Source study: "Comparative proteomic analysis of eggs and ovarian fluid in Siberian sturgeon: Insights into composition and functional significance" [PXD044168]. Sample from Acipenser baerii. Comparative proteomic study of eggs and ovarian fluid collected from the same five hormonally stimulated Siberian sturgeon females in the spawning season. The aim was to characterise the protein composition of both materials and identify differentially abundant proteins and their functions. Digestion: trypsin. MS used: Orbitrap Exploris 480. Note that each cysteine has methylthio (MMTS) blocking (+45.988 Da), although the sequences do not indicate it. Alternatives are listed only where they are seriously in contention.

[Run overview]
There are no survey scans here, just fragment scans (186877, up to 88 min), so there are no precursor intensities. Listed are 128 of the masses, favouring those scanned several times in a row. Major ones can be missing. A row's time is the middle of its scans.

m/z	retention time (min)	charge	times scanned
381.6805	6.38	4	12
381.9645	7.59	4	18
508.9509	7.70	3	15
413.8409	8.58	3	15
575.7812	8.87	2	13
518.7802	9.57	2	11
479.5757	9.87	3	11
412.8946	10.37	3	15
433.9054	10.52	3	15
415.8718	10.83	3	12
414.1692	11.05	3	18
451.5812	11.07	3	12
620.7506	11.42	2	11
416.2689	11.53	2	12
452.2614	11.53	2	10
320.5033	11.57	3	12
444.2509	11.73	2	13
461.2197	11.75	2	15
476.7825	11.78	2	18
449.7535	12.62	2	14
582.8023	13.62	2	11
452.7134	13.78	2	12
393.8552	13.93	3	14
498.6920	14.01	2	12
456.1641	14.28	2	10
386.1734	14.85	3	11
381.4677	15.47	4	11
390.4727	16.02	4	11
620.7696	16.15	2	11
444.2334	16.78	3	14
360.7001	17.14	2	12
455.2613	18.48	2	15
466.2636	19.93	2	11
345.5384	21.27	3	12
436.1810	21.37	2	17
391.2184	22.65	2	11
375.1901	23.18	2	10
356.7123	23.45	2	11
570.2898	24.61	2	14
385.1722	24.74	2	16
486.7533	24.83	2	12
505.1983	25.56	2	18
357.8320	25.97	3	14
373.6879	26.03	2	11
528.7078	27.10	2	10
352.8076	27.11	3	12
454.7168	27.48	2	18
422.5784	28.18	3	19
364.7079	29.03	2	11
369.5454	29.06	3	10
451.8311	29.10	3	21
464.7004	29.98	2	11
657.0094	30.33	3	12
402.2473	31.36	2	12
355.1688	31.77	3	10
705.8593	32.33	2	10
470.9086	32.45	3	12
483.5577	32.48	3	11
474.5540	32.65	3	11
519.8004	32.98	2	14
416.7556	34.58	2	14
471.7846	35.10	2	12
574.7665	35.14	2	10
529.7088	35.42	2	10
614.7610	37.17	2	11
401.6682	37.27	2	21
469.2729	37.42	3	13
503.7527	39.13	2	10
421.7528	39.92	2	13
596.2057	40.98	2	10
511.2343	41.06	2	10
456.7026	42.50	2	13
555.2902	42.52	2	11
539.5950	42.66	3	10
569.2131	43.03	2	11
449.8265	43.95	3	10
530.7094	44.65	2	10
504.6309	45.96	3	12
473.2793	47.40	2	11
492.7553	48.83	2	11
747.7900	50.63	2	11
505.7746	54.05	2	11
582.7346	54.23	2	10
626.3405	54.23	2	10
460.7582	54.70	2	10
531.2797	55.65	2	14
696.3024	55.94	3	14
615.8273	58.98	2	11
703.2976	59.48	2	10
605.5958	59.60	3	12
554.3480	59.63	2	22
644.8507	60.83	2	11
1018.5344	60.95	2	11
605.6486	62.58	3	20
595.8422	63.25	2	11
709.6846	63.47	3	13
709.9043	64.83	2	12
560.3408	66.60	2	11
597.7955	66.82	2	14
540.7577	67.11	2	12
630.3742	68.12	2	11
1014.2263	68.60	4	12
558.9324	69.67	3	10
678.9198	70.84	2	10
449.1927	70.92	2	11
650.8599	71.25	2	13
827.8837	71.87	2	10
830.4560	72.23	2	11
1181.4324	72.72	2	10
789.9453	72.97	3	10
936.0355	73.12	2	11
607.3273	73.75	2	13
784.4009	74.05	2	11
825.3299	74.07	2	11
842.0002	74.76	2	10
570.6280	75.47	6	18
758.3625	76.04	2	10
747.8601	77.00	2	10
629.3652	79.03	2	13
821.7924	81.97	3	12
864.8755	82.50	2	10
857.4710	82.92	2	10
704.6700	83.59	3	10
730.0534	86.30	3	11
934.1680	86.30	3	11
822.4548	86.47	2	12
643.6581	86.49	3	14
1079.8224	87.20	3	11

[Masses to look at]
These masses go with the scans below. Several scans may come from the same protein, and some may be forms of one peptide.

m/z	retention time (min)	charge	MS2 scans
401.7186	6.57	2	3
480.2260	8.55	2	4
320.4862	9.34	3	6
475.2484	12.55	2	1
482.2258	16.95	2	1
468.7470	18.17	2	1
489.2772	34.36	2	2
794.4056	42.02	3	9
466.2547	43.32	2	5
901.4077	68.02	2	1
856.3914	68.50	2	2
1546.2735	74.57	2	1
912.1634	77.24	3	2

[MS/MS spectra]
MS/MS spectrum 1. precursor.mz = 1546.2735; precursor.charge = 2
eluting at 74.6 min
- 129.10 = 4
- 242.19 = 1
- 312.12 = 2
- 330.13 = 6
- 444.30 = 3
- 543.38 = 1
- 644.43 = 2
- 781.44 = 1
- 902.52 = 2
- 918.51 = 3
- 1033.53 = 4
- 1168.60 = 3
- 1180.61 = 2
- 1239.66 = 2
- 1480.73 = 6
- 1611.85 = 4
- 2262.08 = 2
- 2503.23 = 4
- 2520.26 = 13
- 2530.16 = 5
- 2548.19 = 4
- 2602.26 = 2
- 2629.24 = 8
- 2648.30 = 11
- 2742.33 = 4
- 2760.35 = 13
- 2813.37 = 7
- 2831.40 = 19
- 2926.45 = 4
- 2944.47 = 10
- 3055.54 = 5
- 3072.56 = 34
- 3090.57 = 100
Leading candidate: EEALKPLHDFANDAISTAHEEETVLALK
P(correct): 90%
Competing matches: n/a
Protein: a variant or close relative of Vitellogenin (E1AW13, Acipenser baerii)
Peak identities:
* 129.10 = y1-H2O+
* 242.19 = y2-H2O+
* 312.12 = b3-H2O+
* 330.13 = b3+
* 543.38 = y5+
* 644.43 = y6+
* 781.44 = b7+
* 902.52 = y8+
* 918.51 = b8+
* 1033.53 = b9+
* 1168.60 = y10+
* 1180.61 = b10+
* 1239.66 = y11+
* 1480.73 = b13+
* 1611.85 = y15+
* 2503.23 = y23-H2O+
* 2648.30 = b24+
* 2944.47 = y27-H2O+

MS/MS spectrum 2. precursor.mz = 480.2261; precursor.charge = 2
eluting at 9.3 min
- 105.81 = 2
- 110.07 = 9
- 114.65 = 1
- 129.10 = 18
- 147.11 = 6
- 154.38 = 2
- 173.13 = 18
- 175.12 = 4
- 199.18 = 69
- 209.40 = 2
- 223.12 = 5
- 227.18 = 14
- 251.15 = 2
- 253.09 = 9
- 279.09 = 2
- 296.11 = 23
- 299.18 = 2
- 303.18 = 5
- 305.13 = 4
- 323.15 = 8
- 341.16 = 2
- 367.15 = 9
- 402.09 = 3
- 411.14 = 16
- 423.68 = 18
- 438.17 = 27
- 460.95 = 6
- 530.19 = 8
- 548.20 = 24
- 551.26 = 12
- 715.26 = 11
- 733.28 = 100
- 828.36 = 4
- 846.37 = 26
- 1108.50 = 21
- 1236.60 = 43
Leading candidate: IIGQHN(deam)CK
P(correct): 99%
Competing matches: n/a
Protein: a variant or close relative of Vitellogenin (E1AW13, Acipenser baerii)
Peak identities:
* 110.07 = immonium H
* 129.10 = y1-H2O+
* 147.11 = y1+
* 199.18 = a2+
* 227.18 = b2+
* 253.09 = internal-HN(deam)
* 279.09 = y2-NH3+
* 296.11 = y2+
* 323.15 = internal-GQH
* 367.15 = y6++
* 402.09 = internal-HN(deam)C
* 411.14 = y3+
* 423.68 = y7++
* 438.17 = internal-GQHN(deam)
* 530.19 = y4-H2O+
* 548.20 = y4+
* 733.28 = y6+
* 846.37 = y7+

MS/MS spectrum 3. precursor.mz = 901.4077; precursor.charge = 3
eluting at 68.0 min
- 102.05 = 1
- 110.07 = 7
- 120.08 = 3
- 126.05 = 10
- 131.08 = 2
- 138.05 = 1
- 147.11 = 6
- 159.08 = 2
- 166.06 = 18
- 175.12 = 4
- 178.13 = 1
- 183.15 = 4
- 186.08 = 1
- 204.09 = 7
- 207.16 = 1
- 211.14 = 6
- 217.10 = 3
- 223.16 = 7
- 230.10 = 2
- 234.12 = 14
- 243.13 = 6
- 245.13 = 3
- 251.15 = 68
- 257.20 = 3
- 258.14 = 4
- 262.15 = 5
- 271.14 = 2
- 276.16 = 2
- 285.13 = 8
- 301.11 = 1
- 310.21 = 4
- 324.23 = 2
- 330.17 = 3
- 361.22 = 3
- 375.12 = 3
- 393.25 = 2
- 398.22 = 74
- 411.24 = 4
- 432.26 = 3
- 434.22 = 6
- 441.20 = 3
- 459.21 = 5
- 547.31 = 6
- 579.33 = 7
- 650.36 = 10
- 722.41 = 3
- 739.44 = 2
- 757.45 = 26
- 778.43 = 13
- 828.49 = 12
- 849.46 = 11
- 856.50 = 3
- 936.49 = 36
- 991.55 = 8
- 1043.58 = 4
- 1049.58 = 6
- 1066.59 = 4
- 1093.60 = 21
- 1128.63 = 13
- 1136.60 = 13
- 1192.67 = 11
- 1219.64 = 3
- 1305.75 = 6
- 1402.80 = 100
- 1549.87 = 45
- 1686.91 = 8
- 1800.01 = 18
Leading candidate: IESEPCQQETEVM(ox)SLSAQAFAVSR
P(correct): 99%
Competing matches: n/a
Protein: a variant or close relative of Vitellogenin (E1AW13, Acipenser baerii)
Peak identities:
* 102.05 = immonium E
* 120.08 = immonium F
* 175.12 = y1+
* 243.13 = b2+
* 262.15 = y2+
* 330.17 = b3+
* 361.22 = y3+
* 432.26 = y4+
* 441.20 = b4-H2O+
* 459.21 = b4+
* 579.33 = y5+
* 650.36 = y6+
* 778.43 = y7+
* 849.46 = y8+
* 936.49 = y9+
* 1049.58 = y10+
* 1136.60 = y11+
* 1219.64 = y12-CH4SO+
Probably mixed in: IHFPLVTYAPIISAEK/2 at m/z 900.01, with b2+ 251.15, y2+ 276.16, b3+ 398.22, y4+ 434.22, y5+ 547.31, y7+ 757.45, y8+ 828.49, y9+ 991.55

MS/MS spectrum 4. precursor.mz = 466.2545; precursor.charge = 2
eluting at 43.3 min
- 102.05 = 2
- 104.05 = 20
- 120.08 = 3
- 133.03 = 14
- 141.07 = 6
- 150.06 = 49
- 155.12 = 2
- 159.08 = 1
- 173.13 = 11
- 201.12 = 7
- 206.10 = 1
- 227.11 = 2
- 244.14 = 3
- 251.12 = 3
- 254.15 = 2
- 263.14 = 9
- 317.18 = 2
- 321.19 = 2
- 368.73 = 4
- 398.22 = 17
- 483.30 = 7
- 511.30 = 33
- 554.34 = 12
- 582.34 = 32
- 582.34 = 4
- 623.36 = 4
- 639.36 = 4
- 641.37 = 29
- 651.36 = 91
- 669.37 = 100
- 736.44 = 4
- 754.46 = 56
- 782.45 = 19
Leading candidate: RSPGLASIM
P(correct): 99%
Competing matches: n/a
Protein: a variant or close relative of Vitellogenin (E1AW13, Acipenser baerii)
Peak identities:
* 104.05 = immonium M
* 141.07 = internal-AS-H2O
* 150.06 = y1+
* 159.08 = internal-AS
* 173.13 = internal-SI-CO
* 201.12 = internal-SI
* 227.11 = b2-NH3+
* 244.14 = b2+
* 263.14 = y2+
* 398.22 = b4+
* 483.30 = a5+
* 511.30 = b5+
* 554.34 = a6+
* 582.34 = b6+
* 641.37 = a7+
* 651.36 = b7-H2O+
* 669.37 = b7+
* 754.46 = a8+
* 782.45 = b8+

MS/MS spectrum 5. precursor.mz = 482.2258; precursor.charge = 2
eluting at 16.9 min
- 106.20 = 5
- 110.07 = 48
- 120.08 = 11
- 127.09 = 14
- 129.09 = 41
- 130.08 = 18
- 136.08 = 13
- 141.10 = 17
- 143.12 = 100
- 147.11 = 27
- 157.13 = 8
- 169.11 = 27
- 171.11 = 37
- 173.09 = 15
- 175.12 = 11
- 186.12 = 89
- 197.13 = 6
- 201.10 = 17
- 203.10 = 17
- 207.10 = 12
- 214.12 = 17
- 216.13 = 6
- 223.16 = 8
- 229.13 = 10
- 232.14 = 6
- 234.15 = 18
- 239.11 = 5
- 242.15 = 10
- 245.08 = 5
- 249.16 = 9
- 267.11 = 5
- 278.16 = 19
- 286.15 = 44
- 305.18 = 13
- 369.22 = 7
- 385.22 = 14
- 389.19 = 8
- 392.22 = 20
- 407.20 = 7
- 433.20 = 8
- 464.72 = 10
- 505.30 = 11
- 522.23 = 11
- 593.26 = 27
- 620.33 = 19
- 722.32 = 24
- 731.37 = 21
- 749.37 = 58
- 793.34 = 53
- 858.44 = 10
Leading candidate: GLAEADEMK
P(correct): 99%
Competing matches: n/a
Protein: a variant or close relative of Vitellogenin (E1AW13, Acipenser baerii)
Peak identities:
* 130.08 = y1-NH3+
* 143.12 = a2+
* 147.11 = y1+
* 171.11 = b2+
* 242.15 = b3+
* 278.16 = y2+
* 389.19 = y3-H2O+
* 407.20 = y3+
* 522.23 = y4+
* 593.26 = y5+
* 793.34 = y7+

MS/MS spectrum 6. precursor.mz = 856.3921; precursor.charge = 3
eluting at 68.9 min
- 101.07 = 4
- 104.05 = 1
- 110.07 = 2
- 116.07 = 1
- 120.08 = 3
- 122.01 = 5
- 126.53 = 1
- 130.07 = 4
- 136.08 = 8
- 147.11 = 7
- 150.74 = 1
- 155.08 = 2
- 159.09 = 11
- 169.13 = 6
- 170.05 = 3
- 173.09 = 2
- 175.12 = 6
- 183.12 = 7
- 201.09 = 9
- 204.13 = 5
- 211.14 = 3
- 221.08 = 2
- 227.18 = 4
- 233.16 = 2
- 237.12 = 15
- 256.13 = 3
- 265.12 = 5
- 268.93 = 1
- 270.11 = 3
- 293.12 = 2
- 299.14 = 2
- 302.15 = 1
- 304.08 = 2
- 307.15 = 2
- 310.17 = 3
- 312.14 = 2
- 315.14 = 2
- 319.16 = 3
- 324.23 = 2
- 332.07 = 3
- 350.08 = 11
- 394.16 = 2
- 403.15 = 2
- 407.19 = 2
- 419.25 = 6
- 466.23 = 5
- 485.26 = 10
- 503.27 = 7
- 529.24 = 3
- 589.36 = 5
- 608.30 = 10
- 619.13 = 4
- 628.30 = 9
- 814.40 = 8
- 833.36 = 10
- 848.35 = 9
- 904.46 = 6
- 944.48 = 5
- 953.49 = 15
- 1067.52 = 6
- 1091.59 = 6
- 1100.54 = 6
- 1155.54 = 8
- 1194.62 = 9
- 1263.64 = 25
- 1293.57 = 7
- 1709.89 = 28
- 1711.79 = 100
Leading candidate: RADEGVSVSAQQCGLDYLYFDGK
P(correct): 90%
Competing matches: n/a
Protein: a variant or close relative of Vitellogenin (E1AW13, Acipenser baerii)
Peak identities:
* 101.07 = immonium Q
* 120.08 = immonium F
* 136.08 = immonium Y
* 147.11 = y1+
* 265.12 = b5++
* 315.14 = y5++
* 319.16 = y3+
* 466.23 = y4+
* 529.24 = b5+
* 628.30 = b6+
* 814.40 = b8+
* 1100.54 = b11+

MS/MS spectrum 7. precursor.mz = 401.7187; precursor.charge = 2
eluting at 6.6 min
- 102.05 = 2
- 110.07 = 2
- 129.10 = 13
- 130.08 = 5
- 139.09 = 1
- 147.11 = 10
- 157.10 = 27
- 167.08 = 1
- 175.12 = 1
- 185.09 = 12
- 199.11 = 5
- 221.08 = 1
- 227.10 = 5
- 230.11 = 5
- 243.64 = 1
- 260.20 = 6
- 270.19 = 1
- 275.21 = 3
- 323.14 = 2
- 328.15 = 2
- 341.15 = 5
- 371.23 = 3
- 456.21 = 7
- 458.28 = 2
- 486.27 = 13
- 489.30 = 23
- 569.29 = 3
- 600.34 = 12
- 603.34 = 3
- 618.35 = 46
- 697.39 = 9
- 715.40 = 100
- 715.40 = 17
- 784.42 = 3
Leading candidate: SPETQIK
P(correct): 99%
Competing matches: n/a
Protein: a variant or close relative of Vitellogenin (E1AW13, Acipenser baerii)
Peak identities:
* 129.10 = y1-H2O+
* 130.08 = y1-NH3+
* 147.11 = y1+
* 157.10 = a2+
* 167.08 = b2-H2O+
* 185.09 = b2+
* 199.11 = internal-PE-CO
* 227.10 = internal-PE
* 260.20 = y2+
* 328.15 = internal-PET
* 371.23 = y3-NH3+
* 456.21 = internal-PETQ
* 489.30 = y4+
* 569.29 = internal-PETQI
* 600.34 = y5-H2O+
* 618.35 = y5+
* 697.39 = y6-H2O+
* 715.40 = y6+

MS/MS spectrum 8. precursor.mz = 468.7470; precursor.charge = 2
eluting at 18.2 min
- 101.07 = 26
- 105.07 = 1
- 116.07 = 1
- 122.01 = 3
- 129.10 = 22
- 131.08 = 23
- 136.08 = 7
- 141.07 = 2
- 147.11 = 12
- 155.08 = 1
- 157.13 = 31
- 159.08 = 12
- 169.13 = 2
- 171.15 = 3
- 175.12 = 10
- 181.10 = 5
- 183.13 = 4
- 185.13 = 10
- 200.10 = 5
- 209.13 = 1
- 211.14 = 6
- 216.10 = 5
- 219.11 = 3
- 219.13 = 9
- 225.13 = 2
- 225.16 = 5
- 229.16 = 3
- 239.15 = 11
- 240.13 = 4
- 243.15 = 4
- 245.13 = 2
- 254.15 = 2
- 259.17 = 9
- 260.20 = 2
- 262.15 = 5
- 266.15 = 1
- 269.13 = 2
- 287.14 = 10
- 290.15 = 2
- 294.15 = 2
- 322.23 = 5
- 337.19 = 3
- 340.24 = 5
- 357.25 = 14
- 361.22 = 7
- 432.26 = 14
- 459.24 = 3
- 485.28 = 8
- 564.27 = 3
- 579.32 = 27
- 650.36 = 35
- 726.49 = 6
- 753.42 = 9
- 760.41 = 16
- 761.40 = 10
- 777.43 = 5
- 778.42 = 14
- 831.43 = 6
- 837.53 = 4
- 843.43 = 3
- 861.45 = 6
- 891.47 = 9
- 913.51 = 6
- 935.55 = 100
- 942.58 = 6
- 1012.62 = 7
Against scan 3, the neutral mass is about 1765.72 Da lighter. The peaks in common include scan 3's y1+, y2+, y3+, y4+, y5+, y6+ and y7+.
Leading candidate: SAQAFAVSR
P(correct): 99%
Competing matches: n/a
Protein: a variant or close relative of Vitellogenin (E1AW13, Acipenser baerii)
Peak identities:
* 101.07 = immonium Q
* 131.08 = a2+
* 141.07 = b2-H2O+
* 159.08 = b2+
* 175.12 = y1+
* 245.13 = y2-NH3+
* 262.15 = y2+
* 269.13 = b3-H2O+
* 287.14 = b3+
* 290.15 = internal-AFA
* 361.22 = y3+
* 432.26 = y4+
* 579.32 = y5+
* 650.36 = y6+
* 760.41 = y7-H2O+
* 761.40 = y7-NH3+
* 778.42 = y7+

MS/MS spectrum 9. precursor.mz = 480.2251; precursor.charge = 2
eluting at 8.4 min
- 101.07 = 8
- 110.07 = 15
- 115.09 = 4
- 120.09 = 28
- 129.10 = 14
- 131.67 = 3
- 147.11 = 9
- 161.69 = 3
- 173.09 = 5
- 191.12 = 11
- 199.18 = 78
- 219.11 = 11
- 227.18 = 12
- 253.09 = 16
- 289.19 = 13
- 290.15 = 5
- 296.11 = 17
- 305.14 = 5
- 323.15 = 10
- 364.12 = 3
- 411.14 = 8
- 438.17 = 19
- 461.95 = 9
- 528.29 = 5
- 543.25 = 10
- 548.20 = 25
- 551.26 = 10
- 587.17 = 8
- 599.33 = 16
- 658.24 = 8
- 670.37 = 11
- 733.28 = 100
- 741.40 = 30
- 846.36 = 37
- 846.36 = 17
Same precursor as scan 2. Shared peaks include scan 2's b2+, y1+, y2+, y3+, y4+, y6+ and y7+.
Leading candidate: IIGQHN(deam)CK
P(correct): 99%
Competing matches: n/a
Protein: a variant or close relative of Vitellogenin (E1AW13, Acipenser baerii)
Peak identities:
* 101.07 = immonium Q
* 110.07 = immonium H
* 147.11 = y1+
* 199.18 = a2+
* 227.18 = b2+
* 253.09 = internal-HN(deam)
* 296.11 = y2+
* 323.15 = internal-GQH
* 411.14 = y3+
* 438.17 = internal-GQHN(deam)
* 548.20 = y4+
* 733.28 = y6+
* 846.36 = y7+

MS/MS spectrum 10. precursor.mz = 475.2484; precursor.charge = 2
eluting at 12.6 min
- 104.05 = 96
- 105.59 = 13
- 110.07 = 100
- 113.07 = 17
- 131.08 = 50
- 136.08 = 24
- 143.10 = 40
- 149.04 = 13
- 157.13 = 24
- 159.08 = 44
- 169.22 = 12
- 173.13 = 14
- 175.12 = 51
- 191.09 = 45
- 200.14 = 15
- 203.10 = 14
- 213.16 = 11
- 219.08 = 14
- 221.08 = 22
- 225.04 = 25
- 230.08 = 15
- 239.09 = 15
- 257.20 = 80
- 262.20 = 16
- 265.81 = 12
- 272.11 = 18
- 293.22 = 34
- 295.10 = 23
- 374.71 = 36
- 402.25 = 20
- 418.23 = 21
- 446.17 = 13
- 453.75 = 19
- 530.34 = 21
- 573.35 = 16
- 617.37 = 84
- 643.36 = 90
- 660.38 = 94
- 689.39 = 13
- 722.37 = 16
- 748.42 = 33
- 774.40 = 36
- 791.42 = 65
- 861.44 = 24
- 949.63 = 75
Leading candidate: ASMSK(carb)NLR
P(correct): 90%
Competing matches: n/a
Protein: a variant or close relative of Vitellogenin (E1AW13, Acipenser baerii)
Peak identities:
* 104.05 = immonium M
* 131.08 = a2+
* 159.08 = b2+
* 175.12 = y1+
* 272.11 = b3-H2O+
* 402.25 = y3+
* 573.35 = y4+
* 643.36 = y5-NH3+
* 660.38 = y5+
* 774.40 = y6-NH3+
* 791.42 = y6+
* 861.44 = y7-NH3+

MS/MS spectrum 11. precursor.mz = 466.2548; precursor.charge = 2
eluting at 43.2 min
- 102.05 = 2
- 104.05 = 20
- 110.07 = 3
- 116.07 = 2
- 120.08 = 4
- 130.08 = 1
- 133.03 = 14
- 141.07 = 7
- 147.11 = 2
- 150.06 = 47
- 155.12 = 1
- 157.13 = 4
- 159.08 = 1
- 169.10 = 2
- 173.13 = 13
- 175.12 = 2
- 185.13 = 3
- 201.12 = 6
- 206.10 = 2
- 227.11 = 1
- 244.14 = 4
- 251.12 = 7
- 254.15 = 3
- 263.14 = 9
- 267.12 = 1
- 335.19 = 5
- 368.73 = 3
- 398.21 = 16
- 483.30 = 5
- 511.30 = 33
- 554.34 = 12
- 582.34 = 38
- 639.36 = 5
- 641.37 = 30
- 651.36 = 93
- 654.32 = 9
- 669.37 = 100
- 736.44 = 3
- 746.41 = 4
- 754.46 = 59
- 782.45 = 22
The same precursor as scan 4 and at about the same time. Recurring here: that scan's b4+, b5+, b6+, b7+, b8+, y1+ and y2+.
Leading candidate: RSPGLASIM
P(correct): 99%
Competing matches: n/a
Protein: a variant or close relative of Vitellogenin (E1AW13, Acipenser baerii)
Peak identities:
* 104.05 = immonium M
* 150.06 = y1+
* 159.08 = internal-AS
* 173.13 = internal-SI-CO
* 201.12 = internal-SI
* 227.11 = b2-NH3+
* 263.14 = y2+
* 335.19 = b7++
* 398.21 = b4+
* 483.30 = a5+
* 511.30 = b5+
* 554.34 = a6+
* 582.34 = b6+
* 641.37 = a7+
* 651.36 = b7-H2O+
* 669.37 = b7+
* 754.46 = a8+
* 782.45 = b8+

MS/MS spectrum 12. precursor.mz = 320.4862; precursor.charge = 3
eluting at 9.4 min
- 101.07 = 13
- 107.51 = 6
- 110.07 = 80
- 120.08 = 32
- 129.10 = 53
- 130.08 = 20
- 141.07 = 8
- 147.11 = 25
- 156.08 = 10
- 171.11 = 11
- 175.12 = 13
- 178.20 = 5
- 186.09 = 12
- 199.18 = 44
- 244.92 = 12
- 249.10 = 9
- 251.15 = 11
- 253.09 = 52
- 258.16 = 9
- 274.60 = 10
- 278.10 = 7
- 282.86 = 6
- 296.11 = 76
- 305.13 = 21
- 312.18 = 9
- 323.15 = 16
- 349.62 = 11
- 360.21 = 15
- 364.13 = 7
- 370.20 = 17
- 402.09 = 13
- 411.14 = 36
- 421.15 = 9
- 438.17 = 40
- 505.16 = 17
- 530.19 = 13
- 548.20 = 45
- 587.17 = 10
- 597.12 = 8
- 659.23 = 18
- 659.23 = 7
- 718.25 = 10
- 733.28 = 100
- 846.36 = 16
Same neutral mass as scan 2, at another charge and at about the same time. The peaks in common include scan 2's y1+, y2+, y3+, y4+, y6+ and y7+.
Leading candidate: IIGQHN(deam)CK
P(correct): 99%
Competing matches: n/a
Protein: a variant or close relative of Vitellogenin (E1AW13, Acipenser baerii)
Peak identities:
* 101.07 = immonium Q
* 110.07 = immonium H
* 129.10 = y1-H2O+
* 147.11 = y1+
* 171.11 = internal-IG
* 186.09 = internal-GQ
* 199.18 = a2+
* 253.09 = internal-HN(deam)
* 274.60 = y4++
* 278.10 = y2-H2O+
* 296.11 = y2+
* 323.15 = internal-GQH
* 402.09 = internal-HN(deam)C
* 411.14 = y3+
* 438.17 = internal-GQHN(deam)
* 530.19 = y4-H2O+
* 548.20 = y4+
* 659.23 = y5-NH3+
* 733.28 = y6+
* 846.36 = y7+

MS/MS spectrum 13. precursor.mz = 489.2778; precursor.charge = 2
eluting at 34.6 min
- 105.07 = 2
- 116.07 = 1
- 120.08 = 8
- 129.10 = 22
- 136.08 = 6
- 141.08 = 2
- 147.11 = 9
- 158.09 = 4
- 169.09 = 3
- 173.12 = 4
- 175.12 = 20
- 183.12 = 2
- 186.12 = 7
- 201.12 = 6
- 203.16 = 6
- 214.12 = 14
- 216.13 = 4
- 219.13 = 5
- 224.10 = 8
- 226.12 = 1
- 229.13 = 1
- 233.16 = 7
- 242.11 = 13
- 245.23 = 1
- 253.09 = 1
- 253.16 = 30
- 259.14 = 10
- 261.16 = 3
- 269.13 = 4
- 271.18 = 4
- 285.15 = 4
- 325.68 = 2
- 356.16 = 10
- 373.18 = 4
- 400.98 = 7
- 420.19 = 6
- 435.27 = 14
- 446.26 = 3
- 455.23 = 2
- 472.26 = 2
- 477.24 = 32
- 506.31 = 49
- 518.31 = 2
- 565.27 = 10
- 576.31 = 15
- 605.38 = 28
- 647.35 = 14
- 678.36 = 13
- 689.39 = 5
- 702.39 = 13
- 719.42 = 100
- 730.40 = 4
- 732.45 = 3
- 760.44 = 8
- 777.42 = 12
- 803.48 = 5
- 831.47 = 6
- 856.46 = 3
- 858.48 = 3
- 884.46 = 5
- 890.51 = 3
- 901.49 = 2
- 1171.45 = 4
Leading candidate: SK(carb)NVAFLR
P(correct): 90%
Competing matches: n/a
Protein: a variant or close relative of Vitellogenin (E1AW13, Acipenser baerii)
Peak identities:
* 120.08 = immonium F
* 158.09 = y1-NH3+
* 175.12 = y1+
* 214.12 = internal-NV
* 233.16 = internal-FL-CO
* 242.11 = b2-NH3+
* 259.14 = b2+
* 261.16 = internal-FL
* 271.18 = y2-NH3+
* 356.16 = b3-NH3+
* 373.18 = b3+
* 435.27 = y3+
* 455.23 = b4-NH3+
* 506.31 = y4+
* 605.38 = y5+
* 702.39 = y6-NH3+
* 719.42 = y6+
* 890.51 = y7+

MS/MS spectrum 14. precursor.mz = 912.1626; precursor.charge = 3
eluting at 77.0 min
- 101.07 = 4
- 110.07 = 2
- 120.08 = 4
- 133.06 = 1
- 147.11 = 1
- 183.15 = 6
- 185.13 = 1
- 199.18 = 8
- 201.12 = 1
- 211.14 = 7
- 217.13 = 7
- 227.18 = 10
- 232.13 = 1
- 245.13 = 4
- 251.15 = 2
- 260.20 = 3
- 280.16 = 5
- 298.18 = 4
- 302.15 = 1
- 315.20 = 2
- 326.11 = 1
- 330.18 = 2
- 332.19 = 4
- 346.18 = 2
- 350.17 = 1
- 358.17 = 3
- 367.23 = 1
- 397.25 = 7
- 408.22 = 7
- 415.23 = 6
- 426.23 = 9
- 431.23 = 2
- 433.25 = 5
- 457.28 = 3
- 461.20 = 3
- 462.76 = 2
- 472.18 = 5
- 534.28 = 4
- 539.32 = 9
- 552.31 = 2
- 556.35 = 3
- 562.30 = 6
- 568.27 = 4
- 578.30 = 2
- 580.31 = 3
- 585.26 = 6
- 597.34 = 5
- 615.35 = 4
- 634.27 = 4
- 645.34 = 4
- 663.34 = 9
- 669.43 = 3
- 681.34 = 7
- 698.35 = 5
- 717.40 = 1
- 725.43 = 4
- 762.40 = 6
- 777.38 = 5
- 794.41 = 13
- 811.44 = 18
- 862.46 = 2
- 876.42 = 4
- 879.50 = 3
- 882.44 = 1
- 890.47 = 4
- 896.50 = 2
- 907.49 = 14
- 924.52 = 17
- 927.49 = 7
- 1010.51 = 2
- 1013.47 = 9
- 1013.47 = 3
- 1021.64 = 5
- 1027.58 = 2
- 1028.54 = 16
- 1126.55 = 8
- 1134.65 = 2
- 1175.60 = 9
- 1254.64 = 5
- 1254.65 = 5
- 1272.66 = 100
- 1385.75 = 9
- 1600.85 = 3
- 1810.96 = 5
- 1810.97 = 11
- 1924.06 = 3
Leading candidate: LLINNNEIPLSQLPFTDSSGAIHIK
P(correct): 99%
Competing matches: n/a
Protein: a variant or close relative of Vitellogenin (E1AW13, Acipenser baerii)
Peak identities:
* 101.07 = immonium Q
* 110.07 = immonium H
* 120.08 = immonium F
* 147.11 = y1+
* 185.13 = internal-AI
* 199.18 = a2+
* 211.14 = internal-IP
* 227.18 = b2+
* 245.13 = internal-PF
* 251.15 = internal-IH
* 260.20 = y2+
* 280.16 = internal-PLS-H2O
* 298.18 = internal-PLS
* 346.18 = internal-PFT
* 397.25 = y3+
* 426.23 = internal-PLSQ
* 461.20 = internal-PFTD
* 472.18 = internal-NNNE
* 539.32 = internal-PLSQL
* 725.43 = y7+
* 794.41 = b7-NH3+
* 811.44 = b7+
* 907.49 = b8-NH3+
* 924.52 = b8+
* 927.49 = y9+
* 1010.51 = y10-H2O+
* 1028.54 = y10+
* 1134.65 = b10+
* 1175.60 = y11+
* 1254.65 = y23++
* 1272.66 = y12+
* 1385.75 = y13+
* 1600.85 = y15+
* 1810.97 = y17+
* 1924.06 = y18+

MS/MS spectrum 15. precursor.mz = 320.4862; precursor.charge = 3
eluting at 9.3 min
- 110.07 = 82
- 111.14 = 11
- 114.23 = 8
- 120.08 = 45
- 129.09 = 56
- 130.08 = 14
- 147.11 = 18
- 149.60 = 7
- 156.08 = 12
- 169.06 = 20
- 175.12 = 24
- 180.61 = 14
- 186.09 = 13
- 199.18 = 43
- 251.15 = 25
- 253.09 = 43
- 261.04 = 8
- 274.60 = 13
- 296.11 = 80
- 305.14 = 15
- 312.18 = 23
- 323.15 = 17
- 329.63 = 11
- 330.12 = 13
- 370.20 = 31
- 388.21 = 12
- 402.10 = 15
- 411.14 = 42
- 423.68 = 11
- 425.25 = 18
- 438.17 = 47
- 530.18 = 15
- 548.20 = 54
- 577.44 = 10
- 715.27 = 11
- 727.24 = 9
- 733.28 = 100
Same precursor as scan 12 and at about the same time. Shared peaks include scan 12's y1+, y2+, y3+, y4+, y4++ and y6+.
Leading candidate: IIGQHN(deam)CK
P(correct): 99%
Competing matches: n/a
Protein: a variant or close relative of Vitellogenin (E1AW13, Acipenser baerii)
Peak identities:
* 110.07 = immonium H
* 147.11 = y1+
* 186.09 = internal-GQ
* 199.18 = a2+
* 253.09 = internal-HN(deam)
* 274.60 = y4++
* 296.11 = y2+
* 323.15 = internal-GQH
* 330.12 = y5-NH3++
* 411.14 = y3+
* 423.68 = y7++
* 438.17 = internal-GQHN(deam)
* 530.18 = y4-H2O+
* 548.20 = y4+
* 733.28 = y6+

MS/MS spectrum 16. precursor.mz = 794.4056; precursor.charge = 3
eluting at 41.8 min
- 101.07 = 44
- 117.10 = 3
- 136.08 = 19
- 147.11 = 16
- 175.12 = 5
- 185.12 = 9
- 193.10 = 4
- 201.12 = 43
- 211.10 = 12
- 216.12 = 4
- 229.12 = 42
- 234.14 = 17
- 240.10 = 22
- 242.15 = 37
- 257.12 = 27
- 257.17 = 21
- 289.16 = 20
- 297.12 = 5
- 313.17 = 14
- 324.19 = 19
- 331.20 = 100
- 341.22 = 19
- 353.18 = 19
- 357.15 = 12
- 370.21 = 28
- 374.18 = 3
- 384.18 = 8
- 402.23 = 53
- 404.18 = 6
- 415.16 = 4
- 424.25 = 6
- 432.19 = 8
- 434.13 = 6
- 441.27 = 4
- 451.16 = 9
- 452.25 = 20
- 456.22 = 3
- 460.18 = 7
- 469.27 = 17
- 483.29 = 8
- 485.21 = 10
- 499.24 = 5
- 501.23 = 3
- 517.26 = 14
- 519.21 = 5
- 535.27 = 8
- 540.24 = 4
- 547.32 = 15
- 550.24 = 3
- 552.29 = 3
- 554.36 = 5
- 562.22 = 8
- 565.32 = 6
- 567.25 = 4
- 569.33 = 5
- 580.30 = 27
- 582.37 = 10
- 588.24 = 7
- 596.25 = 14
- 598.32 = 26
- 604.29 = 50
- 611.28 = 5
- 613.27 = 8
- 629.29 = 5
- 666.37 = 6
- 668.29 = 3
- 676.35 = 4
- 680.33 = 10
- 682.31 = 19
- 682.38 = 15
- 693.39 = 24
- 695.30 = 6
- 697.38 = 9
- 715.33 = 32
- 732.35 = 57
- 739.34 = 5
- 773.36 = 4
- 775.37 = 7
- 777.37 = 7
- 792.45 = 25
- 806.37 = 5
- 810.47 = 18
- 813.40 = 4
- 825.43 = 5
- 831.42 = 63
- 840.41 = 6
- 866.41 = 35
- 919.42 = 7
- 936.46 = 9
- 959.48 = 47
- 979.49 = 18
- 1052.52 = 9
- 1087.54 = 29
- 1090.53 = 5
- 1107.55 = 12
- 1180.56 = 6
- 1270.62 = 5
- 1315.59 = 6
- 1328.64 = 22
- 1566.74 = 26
Leading candidate: EVLQQLVQNNQQQVQSDAPSK
P(correct): 99%
Competing matches: n/a
Protein: a variant or close relative of Vitellogenin (E1AW13, Acipenser baerii)
Peak identities:
* 101.07 = immonium Q
* 201.12 = a2+
* 211.10 = b2-H2O+
* 229.12 = b2+
* 234.14 = y2+
* 242.15 = internal-LQ
* 257.12 = internal-QQ
* 324.19 = b3-H2O+
* 331.20 = y3+
* 341.22 = internal-VLQ
* 370.21 = internal-LQQ
* 452.25 = b4-H2O+
* 456.22 = internal-VQNN
* 483.29 = internal-LQQL
* 517.26 = y5+
* 535.27 = y10-H2O++
* 580.30 = b5-H2O+
* 598.32 = b5+
* 604.29 = y6+
* 693.39 = b6-H2O+
* 715.33 = y7-NH3+
* 732.35 = y7+
* 777.37 = y14-H2O++
* 810.47 = b7+
* 831.42 = y8+
* 959.48 = y9+
* 1087.54 = y10+

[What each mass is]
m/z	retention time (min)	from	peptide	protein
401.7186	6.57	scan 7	SPETQIK	a variant or close relative of Vitellogenin (E1AW13)
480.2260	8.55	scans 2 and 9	IIGQHN(deam)CK	a variant or close relative of Vitellogenin (E1AW13)
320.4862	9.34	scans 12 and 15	IIGQHN(deam)CK	a variant or close relative of Vitellogenin (E1AW13)
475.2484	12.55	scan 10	ASMSK(carb)NLR	a variant or close relative of Vitellogenin (E1AW13)
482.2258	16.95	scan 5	GLAEADEMK	a variant or close relative of Vitellogenin (E1AW13)
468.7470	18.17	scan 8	SAQAFAVSR	a variant or close relative of Vitellogenin (E1AW13)
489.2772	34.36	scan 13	SK(carb)NVAFLR	a variant or close relative of Vitellogenin (E1AW13)
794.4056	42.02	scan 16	EVLQQLVQNNQQQVQSDAPSK	a variant or close relative of Vitellogenin (E1AW13)
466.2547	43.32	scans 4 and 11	RSPGLASIM	a variant or close relative of Vitellogenin (E1AW13)
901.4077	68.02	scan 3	IESEPCQQETEVM(ox)SLSAQAFAVSR	a variant or close relative of Vitellogenin (E1AW13)
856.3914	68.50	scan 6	RADEGVSVSAQQCGLDYLYFDGK	a variant or close relative of Vitellogenin (E1AW13)
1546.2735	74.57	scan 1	EEALKPLHDFANDAISTAHEEETVLALK	a variant or close relative of Vitellogenin (E1AW13)
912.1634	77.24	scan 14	LLINNNEIPLSQLPFTDSSGAIHIK	a variant or close relative of Vitellogenin (E1AW13)

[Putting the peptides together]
- Scans 1, 2, 3, 4, 5, 6, 7, 8, 9, 10, 11, 12, 13, 14, 15 and 16: 12 peptides of Vitellogenin (E1AW13, Acipenser baerii) or of its close relatives.